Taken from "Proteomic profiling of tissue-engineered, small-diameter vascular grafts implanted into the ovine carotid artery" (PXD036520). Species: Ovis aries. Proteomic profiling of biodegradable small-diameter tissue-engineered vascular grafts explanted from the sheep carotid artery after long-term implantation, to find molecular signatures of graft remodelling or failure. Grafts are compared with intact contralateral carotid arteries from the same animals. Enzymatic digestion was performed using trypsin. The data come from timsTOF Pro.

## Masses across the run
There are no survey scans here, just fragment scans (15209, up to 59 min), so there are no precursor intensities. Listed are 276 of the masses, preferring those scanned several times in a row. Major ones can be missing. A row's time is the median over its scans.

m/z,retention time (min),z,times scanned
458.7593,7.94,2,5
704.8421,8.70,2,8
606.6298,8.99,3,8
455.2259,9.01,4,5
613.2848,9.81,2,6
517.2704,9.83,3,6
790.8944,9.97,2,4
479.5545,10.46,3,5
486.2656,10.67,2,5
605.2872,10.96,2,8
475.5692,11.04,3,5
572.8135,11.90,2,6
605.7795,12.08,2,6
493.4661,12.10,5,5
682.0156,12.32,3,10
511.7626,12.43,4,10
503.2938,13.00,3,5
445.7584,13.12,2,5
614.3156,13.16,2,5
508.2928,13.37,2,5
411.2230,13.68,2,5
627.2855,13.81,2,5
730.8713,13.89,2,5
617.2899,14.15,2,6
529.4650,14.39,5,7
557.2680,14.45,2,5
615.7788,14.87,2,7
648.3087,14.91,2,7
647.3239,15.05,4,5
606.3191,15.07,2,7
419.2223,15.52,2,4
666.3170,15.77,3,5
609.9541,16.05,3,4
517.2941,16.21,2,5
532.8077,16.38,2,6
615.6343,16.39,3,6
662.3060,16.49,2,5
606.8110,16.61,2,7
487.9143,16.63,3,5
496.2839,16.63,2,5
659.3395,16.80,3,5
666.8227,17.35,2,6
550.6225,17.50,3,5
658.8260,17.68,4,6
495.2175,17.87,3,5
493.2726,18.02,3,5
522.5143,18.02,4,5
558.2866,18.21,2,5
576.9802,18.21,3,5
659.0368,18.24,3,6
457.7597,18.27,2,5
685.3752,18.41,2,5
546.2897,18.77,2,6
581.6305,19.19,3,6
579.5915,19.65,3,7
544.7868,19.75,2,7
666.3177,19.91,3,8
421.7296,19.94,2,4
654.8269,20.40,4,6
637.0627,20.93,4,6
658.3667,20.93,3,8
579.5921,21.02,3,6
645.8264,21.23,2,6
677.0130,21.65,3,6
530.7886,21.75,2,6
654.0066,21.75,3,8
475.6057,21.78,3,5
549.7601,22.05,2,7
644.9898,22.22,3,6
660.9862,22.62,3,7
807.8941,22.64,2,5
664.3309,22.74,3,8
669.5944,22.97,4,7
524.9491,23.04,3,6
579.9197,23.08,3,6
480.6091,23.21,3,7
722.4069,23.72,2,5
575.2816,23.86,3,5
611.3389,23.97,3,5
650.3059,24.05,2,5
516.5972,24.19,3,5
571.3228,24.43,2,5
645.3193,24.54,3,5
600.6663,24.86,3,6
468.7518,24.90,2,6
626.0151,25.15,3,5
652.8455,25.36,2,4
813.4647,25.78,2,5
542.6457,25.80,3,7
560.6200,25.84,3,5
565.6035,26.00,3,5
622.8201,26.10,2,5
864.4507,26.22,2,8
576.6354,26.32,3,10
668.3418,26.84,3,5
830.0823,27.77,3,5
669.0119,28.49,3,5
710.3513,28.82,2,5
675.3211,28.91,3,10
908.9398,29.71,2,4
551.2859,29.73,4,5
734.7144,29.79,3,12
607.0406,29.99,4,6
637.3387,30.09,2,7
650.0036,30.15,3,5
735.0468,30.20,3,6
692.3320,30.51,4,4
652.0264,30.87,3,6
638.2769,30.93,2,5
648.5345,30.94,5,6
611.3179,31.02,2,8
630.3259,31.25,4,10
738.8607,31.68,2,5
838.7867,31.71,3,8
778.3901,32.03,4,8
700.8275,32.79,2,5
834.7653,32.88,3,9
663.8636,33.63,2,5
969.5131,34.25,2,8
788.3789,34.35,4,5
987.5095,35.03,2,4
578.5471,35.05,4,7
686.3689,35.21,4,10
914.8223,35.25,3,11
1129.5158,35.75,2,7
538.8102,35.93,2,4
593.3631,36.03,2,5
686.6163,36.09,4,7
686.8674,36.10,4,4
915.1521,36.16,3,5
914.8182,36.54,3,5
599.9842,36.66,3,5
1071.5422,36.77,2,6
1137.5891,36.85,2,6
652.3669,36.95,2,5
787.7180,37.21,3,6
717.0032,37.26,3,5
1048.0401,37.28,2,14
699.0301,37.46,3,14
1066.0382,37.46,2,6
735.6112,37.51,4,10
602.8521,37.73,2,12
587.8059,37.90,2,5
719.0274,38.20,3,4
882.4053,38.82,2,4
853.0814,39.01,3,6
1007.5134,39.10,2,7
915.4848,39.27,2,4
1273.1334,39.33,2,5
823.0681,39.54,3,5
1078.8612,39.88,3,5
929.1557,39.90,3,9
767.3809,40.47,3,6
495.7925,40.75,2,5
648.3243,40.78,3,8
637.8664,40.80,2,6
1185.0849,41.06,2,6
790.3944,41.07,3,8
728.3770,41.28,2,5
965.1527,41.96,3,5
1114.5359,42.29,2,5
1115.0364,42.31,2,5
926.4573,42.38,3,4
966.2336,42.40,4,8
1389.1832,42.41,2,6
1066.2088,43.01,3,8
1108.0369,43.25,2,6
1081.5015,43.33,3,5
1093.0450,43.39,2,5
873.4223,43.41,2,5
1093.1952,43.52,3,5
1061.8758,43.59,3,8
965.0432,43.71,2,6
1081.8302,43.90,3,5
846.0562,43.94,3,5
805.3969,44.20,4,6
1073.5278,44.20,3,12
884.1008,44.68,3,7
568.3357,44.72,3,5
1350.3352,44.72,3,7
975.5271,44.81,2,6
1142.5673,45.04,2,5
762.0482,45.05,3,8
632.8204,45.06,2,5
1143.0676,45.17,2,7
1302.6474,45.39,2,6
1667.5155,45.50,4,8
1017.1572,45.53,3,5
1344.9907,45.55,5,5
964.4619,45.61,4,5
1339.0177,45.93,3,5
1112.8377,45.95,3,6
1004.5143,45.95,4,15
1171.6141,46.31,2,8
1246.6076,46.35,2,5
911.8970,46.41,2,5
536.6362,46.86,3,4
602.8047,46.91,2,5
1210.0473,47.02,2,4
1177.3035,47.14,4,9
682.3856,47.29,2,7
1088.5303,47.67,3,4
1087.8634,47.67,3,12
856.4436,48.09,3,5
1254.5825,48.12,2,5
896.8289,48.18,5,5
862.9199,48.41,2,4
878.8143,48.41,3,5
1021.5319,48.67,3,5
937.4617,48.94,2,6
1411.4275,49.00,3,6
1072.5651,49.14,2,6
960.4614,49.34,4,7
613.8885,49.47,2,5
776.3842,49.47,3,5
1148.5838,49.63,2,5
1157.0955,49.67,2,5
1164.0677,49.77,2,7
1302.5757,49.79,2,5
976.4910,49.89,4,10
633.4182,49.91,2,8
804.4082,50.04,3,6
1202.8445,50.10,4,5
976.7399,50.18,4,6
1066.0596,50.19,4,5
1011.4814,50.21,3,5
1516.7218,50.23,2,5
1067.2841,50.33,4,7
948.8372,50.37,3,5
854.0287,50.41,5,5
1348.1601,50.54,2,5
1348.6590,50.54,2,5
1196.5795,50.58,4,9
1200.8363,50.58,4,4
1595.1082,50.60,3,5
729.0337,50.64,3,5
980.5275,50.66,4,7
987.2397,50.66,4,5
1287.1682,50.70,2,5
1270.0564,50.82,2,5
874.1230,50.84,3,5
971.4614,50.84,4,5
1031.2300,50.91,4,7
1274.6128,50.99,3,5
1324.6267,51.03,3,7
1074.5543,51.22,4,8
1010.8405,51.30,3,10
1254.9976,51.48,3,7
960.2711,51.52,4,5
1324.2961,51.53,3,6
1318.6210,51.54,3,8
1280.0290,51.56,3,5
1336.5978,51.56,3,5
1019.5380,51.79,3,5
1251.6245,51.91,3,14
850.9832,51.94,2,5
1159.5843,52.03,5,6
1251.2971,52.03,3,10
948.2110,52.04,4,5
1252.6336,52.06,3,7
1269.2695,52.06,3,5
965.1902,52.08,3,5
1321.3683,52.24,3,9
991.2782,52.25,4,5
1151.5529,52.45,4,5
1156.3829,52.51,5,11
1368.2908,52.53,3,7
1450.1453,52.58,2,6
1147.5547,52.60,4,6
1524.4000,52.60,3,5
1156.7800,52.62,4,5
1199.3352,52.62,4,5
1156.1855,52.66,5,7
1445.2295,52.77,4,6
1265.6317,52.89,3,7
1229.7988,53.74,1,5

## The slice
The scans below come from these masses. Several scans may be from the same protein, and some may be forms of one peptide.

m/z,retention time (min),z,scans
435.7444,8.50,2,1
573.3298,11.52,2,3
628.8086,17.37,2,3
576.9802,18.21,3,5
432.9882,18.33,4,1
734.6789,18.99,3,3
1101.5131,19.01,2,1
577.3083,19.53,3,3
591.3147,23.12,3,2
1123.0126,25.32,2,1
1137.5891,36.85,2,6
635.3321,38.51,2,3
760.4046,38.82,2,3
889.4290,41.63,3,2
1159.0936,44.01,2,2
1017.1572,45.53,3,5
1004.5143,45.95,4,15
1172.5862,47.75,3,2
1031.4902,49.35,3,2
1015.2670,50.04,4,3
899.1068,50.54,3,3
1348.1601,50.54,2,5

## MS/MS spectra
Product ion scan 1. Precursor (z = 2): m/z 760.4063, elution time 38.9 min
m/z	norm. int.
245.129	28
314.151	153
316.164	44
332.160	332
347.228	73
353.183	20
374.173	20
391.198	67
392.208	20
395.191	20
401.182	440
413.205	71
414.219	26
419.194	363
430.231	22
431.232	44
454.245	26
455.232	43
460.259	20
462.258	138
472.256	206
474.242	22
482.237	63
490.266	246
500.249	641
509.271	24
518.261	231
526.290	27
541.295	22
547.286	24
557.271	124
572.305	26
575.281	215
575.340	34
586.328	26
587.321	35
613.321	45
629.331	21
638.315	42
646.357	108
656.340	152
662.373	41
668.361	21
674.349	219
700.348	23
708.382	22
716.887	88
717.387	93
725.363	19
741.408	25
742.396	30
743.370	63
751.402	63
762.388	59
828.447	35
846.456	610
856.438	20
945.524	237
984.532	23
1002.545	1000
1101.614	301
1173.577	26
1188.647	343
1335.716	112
Ion assignments:
347.228,y3
462.258,y4
575.340,y5
662.373,y6
846.456,y8
945.524,y9
1002.545,y10
1101.614,y11
1188.647,y12
1335.716,y13
668.361,y13 2+
716.887,y14 2+
332.160,b3
419.194,b4
518.261,b5
575.281,b6
674.349,b7
1173.577,b12
741.408,y7-H2O
742.396,y7-NH3
828.447,y8-H2O
984.532,y10-H2O
314.151,b3-H2O
401.182,b4-H2O
500.249,b5-H2O
557.271,b6-H2O
656.340,b7-H2O
743.370,b8-H2O
391.198,a4
490.266,a5
547.286,a6
646.357,a7
751.402,parent-H2O 2+
245.129,internal PF
413.205,internal PSLD
431.232,internal PFSV
526.290,internal PSLDL
587.321,internal PFSVGV
613.321,internal PSLDLS
717.387,y14 2+ M+1
Top hit: SPFSVGVSPSLDLSK (99%)
From: Calponin-homology (CH) domain-containing protein (JEQ12_020190, A0A6P7DLX7)

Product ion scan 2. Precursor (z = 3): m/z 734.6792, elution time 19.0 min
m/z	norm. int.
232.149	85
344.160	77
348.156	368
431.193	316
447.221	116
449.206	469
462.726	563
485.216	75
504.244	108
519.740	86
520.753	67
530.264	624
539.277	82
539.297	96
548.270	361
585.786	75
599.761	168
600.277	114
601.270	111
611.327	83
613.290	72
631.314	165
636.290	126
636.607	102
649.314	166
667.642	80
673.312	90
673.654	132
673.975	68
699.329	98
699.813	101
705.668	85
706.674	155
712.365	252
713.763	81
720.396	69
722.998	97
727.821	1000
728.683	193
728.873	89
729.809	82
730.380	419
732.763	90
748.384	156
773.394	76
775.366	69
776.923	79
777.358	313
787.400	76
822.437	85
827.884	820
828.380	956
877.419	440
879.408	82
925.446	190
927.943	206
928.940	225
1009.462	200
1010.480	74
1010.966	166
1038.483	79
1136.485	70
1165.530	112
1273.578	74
Ion assignments:
539.297,y5
699.329,y6
462.726,y9 2+
1038.483,y10
519.740,y10 2+
599.761,y11 2+
727.821,y14 2+
777.358,y15 2+
827.884,y16 2+
877.419,y17 2+
927.943,y18 2+
1009.462,y19 2+
673.312,y19 3+
705.668,y20 3+
348.156,b3
449.206,b4
548.270,b5
649.314,b6
748.384,b7
431.193,b4-H2O
530.264,b5-H2O
631.314,b6-H2O
730.380,b7-H2O
787.400,b8-H2O
720.396,a7
728.683,parent-H2O 3+
828.380,y16 2+ M+1
Top hit: SPYTVTVGQAC(cam)NPGAC(cam)HAVGR (99%)
From: Calponin-homology (CH) domain-containing protein (JEQ12_020190, A0A6P7DLX7)

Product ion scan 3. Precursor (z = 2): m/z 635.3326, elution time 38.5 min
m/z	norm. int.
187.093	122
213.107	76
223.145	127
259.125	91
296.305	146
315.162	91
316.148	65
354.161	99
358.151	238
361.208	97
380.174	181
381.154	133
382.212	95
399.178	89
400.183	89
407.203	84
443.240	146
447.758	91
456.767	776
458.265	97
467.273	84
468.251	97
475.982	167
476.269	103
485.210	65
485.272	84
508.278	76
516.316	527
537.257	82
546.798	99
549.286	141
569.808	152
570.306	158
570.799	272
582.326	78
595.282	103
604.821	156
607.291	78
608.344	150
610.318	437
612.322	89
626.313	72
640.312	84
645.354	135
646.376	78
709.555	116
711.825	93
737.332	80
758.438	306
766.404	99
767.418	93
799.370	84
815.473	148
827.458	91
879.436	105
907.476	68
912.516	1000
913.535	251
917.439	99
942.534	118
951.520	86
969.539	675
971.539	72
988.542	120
Ion assignments:
516.316,y6
645.354,y7
758.438,y8
815.473,y9
912.516,y10
456.767,y10 2+
969.539,y11
485.272,y11 2+
358.151,b3
447.758,y10-H2O 2+
951.520,y11-H2O
476.269,y11-H2O 2+
569.808,y12-NH3 2+
607.291,b6-H2O
570.306,y12-NH3 2+ M+1
Top hit: (carb)-AWGPGLEGGVVGK (80%)
From: Calponin-homology (CH) domain-containing protein (JEQ12_020190, A0A6P7DLX7), if the peptide is right

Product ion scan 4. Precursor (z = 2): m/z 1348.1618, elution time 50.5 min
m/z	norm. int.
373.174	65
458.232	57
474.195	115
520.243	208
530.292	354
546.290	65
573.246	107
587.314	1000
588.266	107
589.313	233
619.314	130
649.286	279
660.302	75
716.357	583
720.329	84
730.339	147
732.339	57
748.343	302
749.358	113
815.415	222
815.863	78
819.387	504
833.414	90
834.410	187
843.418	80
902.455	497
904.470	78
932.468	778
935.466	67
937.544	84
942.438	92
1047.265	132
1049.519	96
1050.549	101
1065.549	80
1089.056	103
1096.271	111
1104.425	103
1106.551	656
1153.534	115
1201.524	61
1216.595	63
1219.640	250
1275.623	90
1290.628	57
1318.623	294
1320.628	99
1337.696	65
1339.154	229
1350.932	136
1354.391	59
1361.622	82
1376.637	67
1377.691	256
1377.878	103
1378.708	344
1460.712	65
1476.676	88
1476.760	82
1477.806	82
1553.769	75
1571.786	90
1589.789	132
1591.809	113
Ion assignments:
530.292,y5
587.314,y6
716.357,y7
815.415,y8
902.455,y9
1049.519,y10
1106.551,y11
1219.640,y12
1377.691,y14
1476.760,y15
1591.809,y16
520.243,b5
619.314,b6
748.343,b7
819.387,b8
932.468,b9
1318.623,b13
1476.676,b15
1589.789,b16
730.339,b7-H2O
1201.524,b12-H2O
1571.786,b16-H2O
904.470,a9
1290.628,a13
1339.154,parent-H2O 2+
373.174,internal DVGT
Top hit: SADFVVEAIGDDVGTLGFSVEGPSQAK (99%)
From: Calponin-homology (CH) domain-containing protein (JEQ12_020190, A0A6P7DLX7)

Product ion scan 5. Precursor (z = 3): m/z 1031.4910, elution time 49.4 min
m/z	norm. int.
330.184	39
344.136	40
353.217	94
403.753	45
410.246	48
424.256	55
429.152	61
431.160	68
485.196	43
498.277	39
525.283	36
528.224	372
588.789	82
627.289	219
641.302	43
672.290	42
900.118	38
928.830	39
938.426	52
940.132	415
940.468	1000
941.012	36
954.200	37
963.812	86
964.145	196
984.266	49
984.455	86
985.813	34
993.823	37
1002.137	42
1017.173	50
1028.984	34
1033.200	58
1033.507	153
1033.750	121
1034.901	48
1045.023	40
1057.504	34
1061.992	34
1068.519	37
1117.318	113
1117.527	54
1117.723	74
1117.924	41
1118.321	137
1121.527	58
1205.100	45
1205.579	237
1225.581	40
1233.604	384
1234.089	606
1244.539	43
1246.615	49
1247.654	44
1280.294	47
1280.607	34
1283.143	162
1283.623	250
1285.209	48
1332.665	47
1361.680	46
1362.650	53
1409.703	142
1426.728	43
Ion assignments:
1205.100,y21 2+
1233.604,y22 2+
1283.143,y23 2+
1332.665,y24 2+
1409.703,y26 2+
940.132,y26 3+
963.812,y27 3+
429.152,b4
528.224,b5
627.289,b6
1280.607,b13
1068.519,b20-H2O 2+
344.136,a3
353.217,internal PGVV
940.468,y26 3+ M+1
964.145,y27 3+ M+1
Top hit: (carb)-C(cam)APGVVGPAEADIDFDIIRNDNDTFTVK (40%)
From: Calponin-homology (CH) domain-containing protein (JEQ12_020190, A0A6P7DLX7), if the peptide is right

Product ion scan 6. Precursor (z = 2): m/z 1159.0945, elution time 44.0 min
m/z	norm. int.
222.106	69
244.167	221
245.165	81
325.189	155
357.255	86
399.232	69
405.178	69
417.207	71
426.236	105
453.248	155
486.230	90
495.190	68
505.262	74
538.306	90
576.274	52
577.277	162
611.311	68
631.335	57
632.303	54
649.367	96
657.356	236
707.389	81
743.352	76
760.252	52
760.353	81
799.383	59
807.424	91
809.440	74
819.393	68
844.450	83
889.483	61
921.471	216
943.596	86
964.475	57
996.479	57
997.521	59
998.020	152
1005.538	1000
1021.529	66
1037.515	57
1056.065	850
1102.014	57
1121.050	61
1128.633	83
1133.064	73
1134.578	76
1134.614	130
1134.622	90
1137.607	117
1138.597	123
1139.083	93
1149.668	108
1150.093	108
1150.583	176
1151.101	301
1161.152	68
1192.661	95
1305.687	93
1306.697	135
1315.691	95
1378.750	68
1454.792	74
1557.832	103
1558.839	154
Ion assignments:
244.167,y2
357.255,y3
657.356,y7
921.471,y9
1134.578,y11
1557.832,y16
1005.538,y20 2+
1056.065,y21 2+
405.178,b3
632.303,b5
760.353,b6
486.230,b4-H2O
799.383,b7-H2O
996.479,b9-NH3
1150.093,parent-H2O 2+
1150.583,parent-NH3 2+
325.189,internal PVQ
426.236,internal TPVQ
453.248,internal PVQQ
1558.839,y16 M+1
Top hit: (carb)-YTPVQQGPVGINVTYGGDAIPK (35%)
From: Calponin-homology (CH) domain-containing protein (JEQ12_020190, A0A6P7DLX7), if the peptide is right

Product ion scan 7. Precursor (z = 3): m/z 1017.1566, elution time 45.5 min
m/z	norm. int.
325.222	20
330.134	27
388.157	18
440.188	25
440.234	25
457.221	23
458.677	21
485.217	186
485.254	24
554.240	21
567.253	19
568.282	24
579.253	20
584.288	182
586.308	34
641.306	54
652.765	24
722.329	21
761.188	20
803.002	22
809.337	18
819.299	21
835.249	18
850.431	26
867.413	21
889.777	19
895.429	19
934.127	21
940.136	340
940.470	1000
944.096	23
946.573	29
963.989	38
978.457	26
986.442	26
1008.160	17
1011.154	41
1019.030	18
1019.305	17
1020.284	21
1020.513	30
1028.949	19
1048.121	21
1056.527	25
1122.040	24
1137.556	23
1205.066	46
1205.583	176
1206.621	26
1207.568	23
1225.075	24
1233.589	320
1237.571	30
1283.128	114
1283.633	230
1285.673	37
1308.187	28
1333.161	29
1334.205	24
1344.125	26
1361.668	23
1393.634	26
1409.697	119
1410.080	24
Ion assignments:
1056.527,y18 2+
1205.066,y21 2+
1233.589,y22 2+
1283.128,y23 2+
1409.697,y26 2+
940.136,y26 3+
485.217,b5
584.288,b6
641.306,b7
1237.571,b13
1225.075,y22-NH3 2+
1393.634,b26-H2O 2+
457.221,a5
1011.154,parent-H2O 3+
940.470,y26 3+ M+1
1283.633,y23 2+ M+1
Top hit: C(cam)APGVVGPAEADIDFDIIRNDNDTFTVK (60%)
From: Calponin-homology (CH) domain-containing protein (JEQ12_020190, A0A6P7DLX7), if the peptide is right

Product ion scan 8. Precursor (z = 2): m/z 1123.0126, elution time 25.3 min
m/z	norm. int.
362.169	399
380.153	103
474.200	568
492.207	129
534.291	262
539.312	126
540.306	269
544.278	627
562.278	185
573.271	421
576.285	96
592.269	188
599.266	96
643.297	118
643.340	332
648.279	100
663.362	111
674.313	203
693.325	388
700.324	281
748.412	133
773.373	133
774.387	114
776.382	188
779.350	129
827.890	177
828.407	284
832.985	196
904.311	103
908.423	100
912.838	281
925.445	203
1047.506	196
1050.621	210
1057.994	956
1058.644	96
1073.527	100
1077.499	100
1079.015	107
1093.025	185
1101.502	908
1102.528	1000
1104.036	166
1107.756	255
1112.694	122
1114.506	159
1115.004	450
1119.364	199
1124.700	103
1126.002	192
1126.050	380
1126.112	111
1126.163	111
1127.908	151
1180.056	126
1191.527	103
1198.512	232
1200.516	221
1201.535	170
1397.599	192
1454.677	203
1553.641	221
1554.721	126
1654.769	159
Ion assignments:
539.312,y5
1198.512,y11
1397.599,y13
1654.769,y16
827.890,y16 2+
1057.994,y20 2+
492.207,b4
1047.506,b10
474.200,b4-H2O
573.271,b5-H2O
674.313,b6-H2O
773.373,b7-H2O
1114.506,parent-NH3 2+
362.169,internal PYT
Top hit: (carb)-SPYTVTVGQAC(cam)NPGAC(cam)HAVGR (40%)
From: Calponin-homology (CH) domain-containing protein (JEQ12_020190, A0A6P7DLX7), if the peptide is right

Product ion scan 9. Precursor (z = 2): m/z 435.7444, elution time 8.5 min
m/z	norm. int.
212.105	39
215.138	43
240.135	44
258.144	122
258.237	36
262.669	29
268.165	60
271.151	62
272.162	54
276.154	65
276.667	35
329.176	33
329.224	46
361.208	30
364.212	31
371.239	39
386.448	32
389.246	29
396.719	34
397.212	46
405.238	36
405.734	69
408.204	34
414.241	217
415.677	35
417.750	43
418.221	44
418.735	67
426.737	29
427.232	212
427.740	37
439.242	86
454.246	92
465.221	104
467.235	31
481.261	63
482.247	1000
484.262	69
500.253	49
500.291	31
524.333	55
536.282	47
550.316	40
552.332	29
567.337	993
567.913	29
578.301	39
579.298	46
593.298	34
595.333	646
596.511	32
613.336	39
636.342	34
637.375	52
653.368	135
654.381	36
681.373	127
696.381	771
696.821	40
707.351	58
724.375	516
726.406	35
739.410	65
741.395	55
Ion assignments:
276.154,y2
272.162,y5 2+
271.151,b2
482.247,b5
595.333,b6
724.375,b7
258.144,y2-H2O
739.410,y7-NH3
408.204,b4-NH3
465.221,b5-NH3
578.301,b6-NH3
707.351,b7-NH3
567.337,a6
696.381,a7
426.737,parent-H2O 2+
427.232,parent-NH3 2+
212.105,internal GPG
268.165,internal PGL
397.212,internal PGLE
Top hit: (carb)-ARGPGLEK (85%)
From: Calponin-homology (CH) domain-containing protein (JEQ12_020190, A0A6P7DLX7)

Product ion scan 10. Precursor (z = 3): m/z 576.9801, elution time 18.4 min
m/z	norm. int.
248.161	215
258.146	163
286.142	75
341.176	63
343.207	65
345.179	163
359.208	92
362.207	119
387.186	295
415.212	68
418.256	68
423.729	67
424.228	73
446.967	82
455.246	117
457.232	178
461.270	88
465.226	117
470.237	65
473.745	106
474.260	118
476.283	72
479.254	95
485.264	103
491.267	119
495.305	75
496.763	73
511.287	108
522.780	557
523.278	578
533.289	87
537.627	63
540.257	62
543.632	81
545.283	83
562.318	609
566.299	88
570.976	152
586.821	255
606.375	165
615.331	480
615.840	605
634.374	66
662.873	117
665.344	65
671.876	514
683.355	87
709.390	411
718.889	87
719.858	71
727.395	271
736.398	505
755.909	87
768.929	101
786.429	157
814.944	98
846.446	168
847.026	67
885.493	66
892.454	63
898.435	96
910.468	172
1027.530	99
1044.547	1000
Ion assignments:
248.161,y2
362.207,y3
461.270,y4
562.318,y5
709.390,y6
846.446,y7
423.729,y7 2+
474.260,y8 2+
1044.547,y9
522.780,y9 2+
586.821,y10 2+
615.331,y11 2+
671.876,y12 2+
736.398,y13 2+
491.267,y13 3+
258.146,b3
387.186,b4
345.179,y3-NH3
545.283,y5-NH3
415.212,y7-NH3 2+
1027.530,y9-NH3
662.873,y12-H2O 2+
727.395,y13-H2O 2+
570.976,parent-H2O 3+
286.142,internal GVE
683.355,internal PTHFTV
424.228,y7 2+ M+1
523.278,y9 2+ M+1
Top hit: TGVELGKPTHFTVNTK (99%)
From: Calponin-homology (CH) domain-containing protein (JEQ12_020190, A0A6P7DLX7)

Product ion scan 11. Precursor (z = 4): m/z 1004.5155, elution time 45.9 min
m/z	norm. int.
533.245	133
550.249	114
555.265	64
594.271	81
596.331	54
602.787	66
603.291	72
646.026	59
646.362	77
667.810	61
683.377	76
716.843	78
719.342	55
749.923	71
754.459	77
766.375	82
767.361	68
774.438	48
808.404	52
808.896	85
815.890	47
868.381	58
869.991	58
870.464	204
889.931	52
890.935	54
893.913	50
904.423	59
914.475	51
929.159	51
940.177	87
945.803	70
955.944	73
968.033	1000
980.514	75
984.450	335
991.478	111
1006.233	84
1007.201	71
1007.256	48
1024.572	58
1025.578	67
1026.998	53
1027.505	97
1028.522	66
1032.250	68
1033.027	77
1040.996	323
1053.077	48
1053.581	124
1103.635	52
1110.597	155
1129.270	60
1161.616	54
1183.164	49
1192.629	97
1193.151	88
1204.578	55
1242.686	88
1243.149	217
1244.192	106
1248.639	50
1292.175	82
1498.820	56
Ion assignments:
754.459,y7
1053.581,y10
968.033,y19 2+
1024.572,y20 2+
683.377,y20 3+
1053.077,y21 2+
1110.597,y22 2+
1292.175,y25 2+
1204.578,b10
602.787,b10 2+
716.843,b12 2+
766.375,b13 2+
955.944,b16 2+
984.450,b17 2+
1040.996,b18 2+
594.271,b10-NH3 2+
889.931,b15-NH3 2+
603.291,b10 2+ M+1
Top hit: FVPREEGPYEVEVTYDGIPVPGSPFSLEAVPPTKPSK (90%)
From: Calponin-homology (CH) domain-containing protein (JEQ12_020190, A0A6P7DLX7)

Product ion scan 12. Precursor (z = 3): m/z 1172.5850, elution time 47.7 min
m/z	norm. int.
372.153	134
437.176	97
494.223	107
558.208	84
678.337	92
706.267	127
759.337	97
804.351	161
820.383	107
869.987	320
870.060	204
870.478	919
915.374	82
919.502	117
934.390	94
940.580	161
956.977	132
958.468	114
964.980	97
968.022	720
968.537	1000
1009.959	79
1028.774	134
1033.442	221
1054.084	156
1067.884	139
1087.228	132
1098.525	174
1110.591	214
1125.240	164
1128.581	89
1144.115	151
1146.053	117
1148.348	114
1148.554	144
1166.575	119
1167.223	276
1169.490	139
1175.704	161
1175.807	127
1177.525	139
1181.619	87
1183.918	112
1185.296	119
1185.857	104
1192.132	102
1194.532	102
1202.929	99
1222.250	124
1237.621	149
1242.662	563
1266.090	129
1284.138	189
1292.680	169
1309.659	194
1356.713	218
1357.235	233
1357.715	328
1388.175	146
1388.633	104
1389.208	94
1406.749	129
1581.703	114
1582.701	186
Ion assignments:
869.987,y17 2+
919.502,y18 2+
968.022,y19 2+
1110.591,y22 2+
1192.132,y23 2+
1242.662,y24 2+
1356.713,y26 2+
804.351,b7
1581.703,b14
915.374,b8-H2O
1166.575,parent-H2O 3+
1582.701,b14 M+1
Top hit: EEGPYEVEVTYDGIPVPGSPFSLEAVPPTKPSK (60%)
From: Calponin-homology (CH) domain-containing protein (JEQ12_020190, A0A6P7DLX7), if the peptide is right

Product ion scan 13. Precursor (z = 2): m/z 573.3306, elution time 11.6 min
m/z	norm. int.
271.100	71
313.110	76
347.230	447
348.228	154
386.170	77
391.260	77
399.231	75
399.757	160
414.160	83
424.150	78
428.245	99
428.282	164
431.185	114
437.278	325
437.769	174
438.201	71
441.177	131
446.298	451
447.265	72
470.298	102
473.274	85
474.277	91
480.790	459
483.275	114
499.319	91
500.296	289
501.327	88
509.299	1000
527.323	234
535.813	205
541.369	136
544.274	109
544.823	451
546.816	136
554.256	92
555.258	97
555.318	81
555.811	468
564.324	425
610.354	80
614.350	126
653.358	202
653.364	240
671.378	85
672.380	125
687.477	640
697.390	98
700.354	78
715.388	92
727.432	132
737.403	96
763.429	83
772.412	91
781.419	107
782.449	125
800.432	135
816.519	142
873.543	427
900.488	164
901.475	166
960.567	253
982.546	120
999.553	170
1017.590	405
Ion assignments:
347.230,y3
446.298,y4
687.477,y6
816.519,y7
873.543,y8
437.278,y8 2+
960.567,y9
480.790,y9 2+
1017.590,y10
509.299,y10 2+
544.823,y11 2+
700.354,b8
900.488,b10
999.553,b11
428.282,y4-H2O
399.757,y7-H2O 2+
500.296,y10-H2O 2+
535.813,y11-H2O 2+
441.177,b6-H2O
554.256,b7-H2O
781.419,b9-H2O
564.324,parent-H2O 2+
470.298,internal ELKV
Top hit: GAGSGELKVTVK (99%)
From: Calponin-homology (CH) domain-containing protein (JEQ12_020190, A0A6P7DLX7)

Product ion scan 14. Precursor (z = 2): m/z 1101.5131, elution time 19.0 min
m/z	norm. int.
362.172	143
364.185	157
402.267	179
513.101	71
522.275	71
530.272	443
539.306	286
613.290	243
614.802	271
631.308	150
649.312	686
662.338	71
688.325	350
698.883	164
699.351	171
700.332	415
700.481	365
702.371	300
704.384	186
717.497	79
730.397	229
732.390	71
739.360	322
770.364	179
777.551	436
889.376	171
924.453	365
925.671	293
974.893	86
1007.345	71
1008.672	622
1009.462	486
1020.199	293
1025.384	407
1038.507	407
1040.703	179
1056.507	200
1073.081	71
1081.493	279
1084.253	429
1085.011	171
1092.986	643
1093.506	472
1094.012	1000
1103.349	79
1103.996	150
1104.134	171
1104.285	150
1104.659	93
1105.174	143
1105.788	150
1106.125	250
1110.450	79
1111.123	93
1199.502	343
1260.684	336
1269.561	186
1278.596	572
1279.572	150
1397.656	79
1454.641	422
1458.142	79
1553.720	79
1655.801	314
Same neutral mass as scan 2, at another charge and at about the same time. Shared peaks include that scan's b6, y5, y10 and y19 2+.
Ion assignments:
539.306,y5
770.364,y7
924.453,y9
1038.507,y10
1269.561,y12
1454.641,y14
1553.720,y15
1009.462,y19 2+
649.312,b6
1278.596,b12
522.275,y5-NH3
631.308,b6-H2O
1092.986,parent-NH3 2+
362.172,internal PYT
364.185,internal YTV
Top hit: SPYTVTVGQAC(cam)NPGAC(cam)HAVGR (90%)
From: Calponin-homology (CH) domain-containing protein (JEQ12_020190, A0A6P7DLX7)

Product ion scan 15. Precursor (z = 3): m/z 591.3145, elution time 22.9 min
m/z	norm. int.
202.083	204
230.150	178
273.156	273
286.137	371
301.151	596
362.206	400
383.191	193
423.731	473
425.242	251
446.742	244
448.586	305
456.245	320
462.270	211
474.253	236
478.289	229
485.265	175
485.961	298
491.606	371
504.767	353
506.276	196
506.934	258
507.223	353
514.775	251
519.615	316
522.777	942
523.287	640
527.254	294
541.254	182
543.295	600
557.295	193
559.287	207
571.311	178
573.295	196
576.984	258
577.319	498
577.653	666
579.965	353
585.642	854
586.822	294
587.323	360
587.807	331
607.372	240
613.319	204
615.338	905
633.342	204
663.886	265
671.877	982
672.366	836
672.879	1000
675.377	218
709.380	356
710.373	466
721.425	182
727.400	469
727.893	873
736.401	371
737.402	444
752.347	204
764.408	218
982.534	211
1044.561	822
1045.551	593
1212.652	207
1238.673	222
Compared with scan 10, the neutral mass is about 43.00 Da heavier. Recurring here: scan 10's y7 2+, y8 2+, y9, y9 2+, y10 2+, y11 2+, y12 2+ and y13 2+. Moved by the same mass: that scan's b3 to 301.151.
Ion assignments:
362.206,y3
709.380,y6
423.731,y7 2+
474.253,y8 2+
1044.561,y9
522.777,y9 2+
586.822,y10 2+
615.338,y11 2+
671.877,y12 2+
736.401,y13 2+
202.083,b2
301.151,b3
230.150,y2-H2O
1212.652,y11-NH3
727.400,y13-H2O 2+
727.893,y13-NH3 2+
710.373,b7-H2O
1045.551,b10-H2O
273.156,a3
585.642,parent-NH3 3+
587.323,y10 2+ M+1
Top hit: (carb)-TGVELGKPTHFTVNTK (75%)
From: Calponin-homology (CH) domain-containing protein (JEQ12_020190, A0A6P7DLX7), if the peptide is right

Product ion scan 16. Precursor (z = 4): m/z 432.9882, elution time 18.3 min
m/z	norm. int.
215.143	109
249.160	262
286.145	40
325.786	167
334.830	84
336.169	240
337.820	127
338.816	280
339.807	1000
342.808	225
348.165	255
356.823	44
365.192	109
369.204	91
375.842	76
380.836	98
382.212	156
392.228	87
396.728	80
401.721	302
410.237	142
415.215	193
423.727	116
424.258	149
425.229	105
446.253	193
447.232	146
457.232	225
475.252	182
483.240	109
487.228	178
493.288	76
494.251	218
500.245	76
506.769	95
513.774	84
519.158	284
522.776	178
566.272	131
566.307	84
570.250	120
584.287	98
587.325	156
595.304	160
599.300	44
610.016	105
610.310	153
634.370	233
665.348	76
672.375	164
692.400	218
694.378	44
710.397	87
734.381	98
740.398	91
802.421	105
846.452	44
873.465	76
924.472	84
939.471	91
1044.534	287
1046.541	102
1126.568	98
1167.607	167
Same neutral mass as scan 10, in a different charge state and at about the same time. The peaks in common include scan 10's y7, y7 2+, y9 and y9 2+.
Ion assignments:
846.452,y7
423.727,y7 2+
1044.534,y9
522.776,y9 2+
1167.607,b11
415.215,y7-NH3 2+
513.774,y9-H2O 2+
Top hit: TGVELGKPTHFTVNTK (60%)
From: Calponin-homology (CH) domain-containing protein (JEQ12_020190, A0A6P7DLX7), if the peptide is right

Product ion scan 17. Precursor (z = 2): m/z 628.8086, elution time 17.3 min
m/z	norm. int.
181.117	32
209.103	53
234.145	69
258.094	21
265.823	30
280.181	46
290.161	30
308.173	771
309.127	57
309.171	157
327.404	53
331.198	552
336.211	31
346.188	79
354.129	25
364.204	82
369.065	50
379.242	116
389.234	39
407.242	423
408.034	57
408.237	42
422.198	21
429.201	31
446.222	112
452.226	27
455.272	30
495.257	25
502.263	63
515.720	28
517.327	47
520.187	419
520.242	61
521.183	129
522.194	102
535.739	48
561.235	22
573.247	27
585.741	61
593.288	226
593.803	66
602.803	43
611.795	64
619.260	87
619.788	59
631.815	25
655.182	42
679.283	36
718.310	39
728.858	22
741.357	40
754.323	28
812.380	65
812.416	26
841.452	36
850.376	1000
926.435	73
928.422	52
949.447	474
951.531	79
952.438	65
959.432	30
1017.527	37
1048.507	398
Ion assignments:
234.145,y2
331.198,y3
446.222,y4
593.288,y5
850.376,y7
949.447,y8
1048.507,y9
209.103,b2
308.173,b3
407.242,b4
926.435,b8
429.201,y4-NH3
290.161,b3-H2O
389.234,b4-H2O
280.181,a3
258.094,internal PC(cam)
520.187,internal PC(cam)FD
Top hit: AHVVPC(cam)FDPSK (99%)
From: Calponin-homology (CH) domain-containing protein (JEQ12_020190, A0A6P7DLX7)

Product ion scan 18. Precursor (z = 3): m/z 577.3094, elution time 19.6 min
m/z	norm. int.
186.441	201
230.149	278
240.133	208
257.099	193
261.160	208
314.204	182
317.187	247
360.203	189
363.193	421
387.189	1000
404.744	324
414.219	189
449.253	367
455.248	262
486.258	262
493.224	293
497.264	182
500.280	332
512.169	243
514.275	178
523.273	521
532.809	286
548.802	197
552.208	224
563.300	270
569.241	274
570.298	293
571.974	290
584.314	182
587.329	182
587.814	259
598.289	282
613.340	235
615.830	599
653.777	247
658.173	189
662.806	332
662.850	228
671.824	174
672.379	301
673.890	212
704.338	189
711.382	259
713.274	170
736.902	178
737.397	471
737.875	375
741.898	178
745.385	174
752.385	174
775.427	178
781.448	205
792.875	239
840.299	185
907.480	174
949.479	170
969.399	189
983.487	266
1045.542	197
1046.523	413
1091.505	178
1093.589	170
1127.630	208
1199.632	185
Ion assignments:
363.193,y3
563.300,y5
1045.542,y9
523.273,y9 2+
587.329,y10 2+
615.830,y11 2+
672.379,y12 2+
736.902,y13 2+
387.189,b4
500.280,b5
584.314,b11 2+
741.898,b14 2+
514.275,y9-H2O 2+
240.133,b3-H2O
230.149,a3
Top hit: TGVELGKPTHFTVN(deam)TK (45%)
From: Calponin-homology (CH) domain-containing protein (JEQ12_020190, A0A6P7DLX7), if the peptide is right

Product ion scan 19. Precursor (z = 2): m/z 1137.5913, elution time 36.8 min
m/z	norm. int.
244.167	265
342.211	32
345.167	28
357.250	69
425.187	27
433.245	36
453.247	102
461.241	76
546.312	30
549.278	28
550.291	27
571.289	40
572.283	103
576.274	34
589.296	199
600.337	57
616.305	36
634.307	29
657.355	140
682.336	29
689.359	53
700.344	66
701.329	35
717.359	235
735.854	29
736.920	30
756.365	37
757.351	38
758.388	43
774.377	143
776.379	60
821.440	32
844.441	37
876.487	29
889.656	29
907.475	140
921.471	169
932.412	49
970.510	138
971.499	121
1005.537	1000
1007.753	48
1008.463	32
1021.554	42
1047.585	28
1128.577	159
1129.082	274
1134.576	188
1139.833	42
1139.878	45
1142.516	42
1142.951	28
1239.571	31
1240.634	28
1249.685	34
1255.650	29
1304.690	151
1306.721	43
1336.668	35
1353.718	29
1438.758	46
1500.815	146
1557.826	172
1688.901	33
Ion assignments:
244.167,y2
357.250,y3
600.337,y6
657.355,y7
921.471,y9
1134.576,y11
1304.690,y13
1500.815,y15
1557.826,y16
907.475,y18 2+
1005.537,y20 2+
461.241,b4
589.296,b5
717.359,b6
774.377,b7
970.510,b9
1353.718,b13
571.289,b5-H2O
756.365,b7-H2O
757.351,b7-NH3
433.245,a4
689.359,a6
1128.577,parent-H2O 2+
1129.082,parent-NH3 2+
453.247,internal PVQQ
Top hit: YTPVQQGPVGINVTYGGDAIPK (99%)
From: Calponin-homology (CH) domain-containing protein (JEQ12_020190, A0A6P7DLX7)

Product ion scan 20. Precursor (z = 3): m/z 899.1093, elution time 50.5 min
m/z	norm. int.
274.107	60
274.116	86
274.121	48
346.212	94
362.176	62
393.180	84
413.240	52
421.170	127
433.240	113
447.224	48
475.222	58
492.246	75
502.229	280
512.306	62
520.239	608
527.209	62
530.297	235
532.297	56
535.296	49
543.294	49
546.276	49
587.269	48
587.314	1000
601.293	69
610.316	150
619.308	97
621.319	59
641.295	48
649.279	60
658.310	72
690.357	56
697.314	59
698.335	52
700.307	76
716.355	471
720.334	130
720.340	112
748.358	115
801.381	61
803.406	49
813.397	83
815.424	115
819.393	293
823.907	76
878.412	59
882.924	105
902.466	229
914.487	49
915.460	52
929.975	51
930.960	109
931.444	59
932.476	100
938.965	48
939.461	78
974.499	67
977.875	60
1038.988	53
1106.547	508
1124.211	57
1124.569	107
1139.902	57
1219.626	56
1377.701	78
The same neutral mass as scan 4, at another charge and at about the same time. Shared peaks include scan 4's y5, y6, y7, y8, y9, y11, y12 and y14.
Ion assignments:
346.212,y3
433.240,y4
530.297,y5
587.314,y6
716.355,y7
815.424,y8
902.466,y9
1106.547,y11
1219.626,y12
610.316,y12 2+
1377.701,y14
938.965,y19 2+
974.499,y20 2+
1038.988,y21 2+
274.107,b3
421.170,b4
520.239,b5
619.308,b6
748.358,b7
819.393,b8
932.476,b9
698.335,y7-H2O
929.975,y19-H2O 2+
502.229,b5-H2O
601.293,b6-H2O
801.381,b8-H2O
492.246,a5
413.240,internal VEAI
939.461,y19 2+ M+1
Top hit: SADFVVEAIGDDVGTLGFSVEGPSQAK (99%)
From: Calponin-homology (CH) domain-containing protein (JEQ12_020190, A0A6P7DLX7)

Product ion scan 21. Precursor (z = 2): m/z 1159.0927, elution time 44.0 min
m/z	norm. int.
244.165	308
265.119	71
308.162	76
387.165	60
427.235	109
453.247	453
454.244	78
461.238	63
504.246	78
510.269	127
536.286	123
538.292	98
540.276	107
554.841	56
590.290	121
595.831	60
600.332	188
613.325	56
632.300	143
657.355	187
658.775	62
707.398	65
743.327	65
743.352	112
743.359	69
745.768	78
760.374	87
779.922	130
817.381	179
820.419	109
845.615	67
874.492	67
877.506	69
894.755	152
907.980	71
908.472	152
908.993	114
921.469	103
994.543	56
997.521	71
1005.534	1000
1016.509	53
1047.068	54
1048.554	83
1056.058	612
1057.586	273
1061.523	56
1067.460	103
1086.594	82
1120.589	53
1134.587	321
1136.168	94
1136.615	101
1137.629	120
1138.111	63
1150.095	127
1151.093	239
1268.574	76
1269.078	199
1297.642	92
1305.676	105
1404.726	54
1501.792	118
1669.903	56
Against scan 19, the neutral mass is about 43.00 Da heavier. The peaks in common include that scan's y2, y6, y7, y9, y11 and y20 2+. Moved by the same mass: scan 19's b4 to 504.246, b5 to 632.300, b6 to 760.374, b7 to 817.381.
Ion assignments:
244.165,y2
600.332,y6
657.355,y7
820.419,y8
921.469,y9
1134.587,y11
1005.534,y20 2+
1056.058,y21 2+
504.246,b4
632.300,b5
760.374,b6
817.381,b7
1297.642,b12
1047.068,y21-H2O 2+
387.165,b3-H2O
743.327,b6-NH3
1150.095,parent-H2O 2+
265.119,internal TY
453.247,internal PVQQ
510.269,internal PVQQG
Top hit: (carb)-YTPVQQGPVGINVTYGGDAIPK (85%)
From: Calponin-homology (CH) domain-containing protein (JEQ12_020190, A0A6P7DLX7)

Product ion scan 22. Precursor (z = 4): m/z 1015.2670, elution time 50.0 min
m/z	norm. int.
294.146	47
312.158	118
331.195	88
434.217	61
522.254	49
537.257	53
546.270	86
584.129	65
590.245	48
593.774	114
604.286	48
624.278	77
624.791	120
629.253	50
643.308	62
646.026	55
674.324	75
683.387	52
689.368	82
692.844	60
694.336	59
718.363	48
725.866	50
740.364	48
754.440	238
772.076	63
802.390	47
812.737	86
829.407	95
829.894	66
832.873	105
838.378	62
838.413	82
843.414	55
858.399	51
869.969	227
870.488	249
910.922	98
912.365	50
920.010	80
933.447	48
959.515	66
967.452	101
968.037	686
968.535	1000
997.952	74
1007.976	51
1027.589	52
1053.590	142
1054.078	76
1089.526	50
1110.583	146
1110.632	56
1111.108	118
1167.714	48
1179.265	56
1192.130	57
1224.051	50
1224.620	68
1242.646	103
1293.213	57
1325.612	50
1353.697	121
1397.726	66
Ion assignments: nothing assigned
Top hit: not identified

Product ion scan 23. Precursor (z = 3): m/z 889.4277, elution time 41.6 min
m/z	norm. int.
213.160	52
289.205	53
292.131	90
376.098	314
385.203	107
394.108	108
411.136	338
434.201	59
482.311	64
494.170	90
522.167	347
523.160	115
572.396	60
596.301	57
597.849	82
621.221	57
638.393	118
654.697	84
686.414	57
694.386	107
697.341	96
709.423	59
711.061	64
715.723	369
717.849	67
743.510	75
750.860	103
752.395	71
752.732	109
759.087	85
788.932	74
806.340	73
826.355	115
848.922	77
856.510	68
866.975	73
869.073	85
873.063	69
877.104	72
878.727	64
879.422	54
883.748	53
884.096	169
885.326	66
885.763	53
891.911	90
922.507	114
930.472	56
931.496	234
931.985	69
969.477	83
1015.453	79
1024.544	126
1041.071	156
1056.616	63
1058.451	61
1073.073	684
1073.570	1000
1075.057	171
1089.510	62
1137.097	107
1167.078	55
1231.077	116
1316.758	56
Ion assignments:
482.311,y4
638.393,y6
856.510,y8
1056.616,y10
788.932,y14 2+
866.975,y16 2+
931.496,y17 2+
1024.544,y19 2+
1073.073,y20 2+
1137.097,y21 2+
394.108,b3
522.167,b4
1041.071,y20-CH4SO 2+
376.098,b3-H2O
494.170,a4
883.748,parent-NH3 3+
1073.570,y20 2+ M+1
Top hit: C(pyrocam)SYQPSVEGVHM(ox)VHVTFAGVPIPR (40%)
From: Calponin-homology (CH) domain-containing protein (JEQ12_020190, A0A6P7DLX7), if the peptide is right

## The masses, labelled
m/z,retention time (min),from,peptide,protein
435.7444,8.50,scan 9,(carb)-ARGPGLEK,Calponin-homology (CH) domain-containing protein (A0A6P7DLX7)
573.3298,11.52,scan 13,GAGSGELKVTVK,Calponin-homology (CH) domain-containing protein (A0A6P7DLX7)
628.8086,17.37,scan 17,AHVVPC(cam)FDPSK,Calponin-homology (CH) domain-containing protein (A0A6P7DLX7)
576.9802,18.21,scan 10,TGVELGKPTHFTVNTK,Calponin-homology (CH) domain-containing protein (A0A6P7DLX7)
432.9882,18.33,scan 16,TGVELGKPTHFTVNTK (uncertain),"Calponin-homology (CH) domain-containing protein (A0A6P7DLX7), if the peptide is right"
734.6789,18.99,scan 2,SPYTVTVGQAC(cam)NPGAC(cam)HAVGR,Calponin-homology (CH) domain-containing protein (A0A6P7DLX7)
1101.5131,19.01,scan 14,SPYTVTVGQAC(cam)NPGAC(cam)HAVGR,Calponin-homology (CH) domain-containing protein (A0A6P7DLX7)
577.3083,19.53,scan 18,TGVELGKPTHFTVN(deam)TK (only a guess),"Calponin-homology (CH) domain-containing protein (A0A6P7DLX7), if the peptide is right"
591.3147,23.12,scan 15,(carb)-TGVELGKPTHFTVNTK (uncertain),"Calponin-homology (CH) domain-containing protein (A0A6P7DLX7), if the peptide is right"
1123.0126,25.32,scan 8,(carb)-SPYTVTVGQAC(cam)NPGAC(cam)HAVGR (only a guess),"Calponin-homology (CH) domain-containing protein (A0A6P7DLX7), if the peptide is right"
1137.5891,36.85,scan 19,YTPVQQGPVGINVTYGGDAIPK,Calponin-homology (CH) domain-containing protein (A0A6P7DLX7)
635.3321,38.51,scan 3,(carb)-AWGPGLEGGVVGK (uncertain),"Calponin-homology (CH) domain-containing protein (A0A6P7DLX7), if the peptide is right"
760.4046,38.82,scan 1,SPFSVGVSPSLDLSK,Calponin-homology (CH) domain-containing protein (A0A6P7DLX7)
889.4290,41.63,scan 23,C(pyrocam)SYQPSVEGVHM(ox)VHVTFAGVPIPR (only a guess),"Calponin-homology (CH) domain-containing protein (A0A6P7DLX7), if the peptide is right"
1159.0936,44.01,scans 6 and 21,(carb)-YTPVQQGPVGINVTYGGDAIPK,Calponin-homology (CH) domain-containing protein (A0A6P7DLX7)
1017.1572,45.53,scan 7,C(cam)APGVVGPAEADIDFDIIRNDNDTFTVK (uncertain),"Calponin-homology (CH) domain-containing protein (A0A6P7DLX7), if the peptide is right"
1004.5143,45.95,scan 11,FVPREEGPYEVEVTYDGIPVPGSPFSLEAVPPTKPSK,Calponin-homology (CH) domain-containing protein (A0A6P7DLX7)
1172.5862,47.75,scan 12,EEGPYEVEVTYDGIPVPGSPFSLEAVPPTKPSK (uncertain),"Calponin-homology (CH) domain-containing protein (A0A6P7DLX7), if the peptide is right"
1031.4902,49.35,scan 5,(carb)-C(cam)APGVVGPAEADIDFDIIRNDNDTFTVK (only a guess),"Calponin-homology (CH) domain-containing protein (A0A6P7DLX7), if the peptide is right"
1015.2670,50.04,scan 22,unknown,-
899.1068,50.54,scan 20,SADFVVEAIGDDVGTLGFSVEGPSQAK,Calponin-homology (CH) domain-containing protein (A0A6P7DLX7)
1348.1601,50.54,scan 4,SADFVVEAIGDDVGTLGFSVEGPSQAK,Calponin-homology (CH) domain-containing protein (A0A6P7DLX7)

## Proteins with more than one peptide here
- Scans 1, 2, 4, 9, 10, 11, 13, 14, 17, 19, 20 and 21: 9 peptides of Calponin-homology (CH) domain-containing protein (JEQ12_020190, A0A6P7DLX7). These scans cover residues 468-488, 509-520, 594-620, 677-684, 885-900, 937-973, 1033-1069 and 1152-1162 of its 2639 residues. Scans 3, 5, 6, 7, 8, 12, 15, 16, 18 and 23 may belong here too.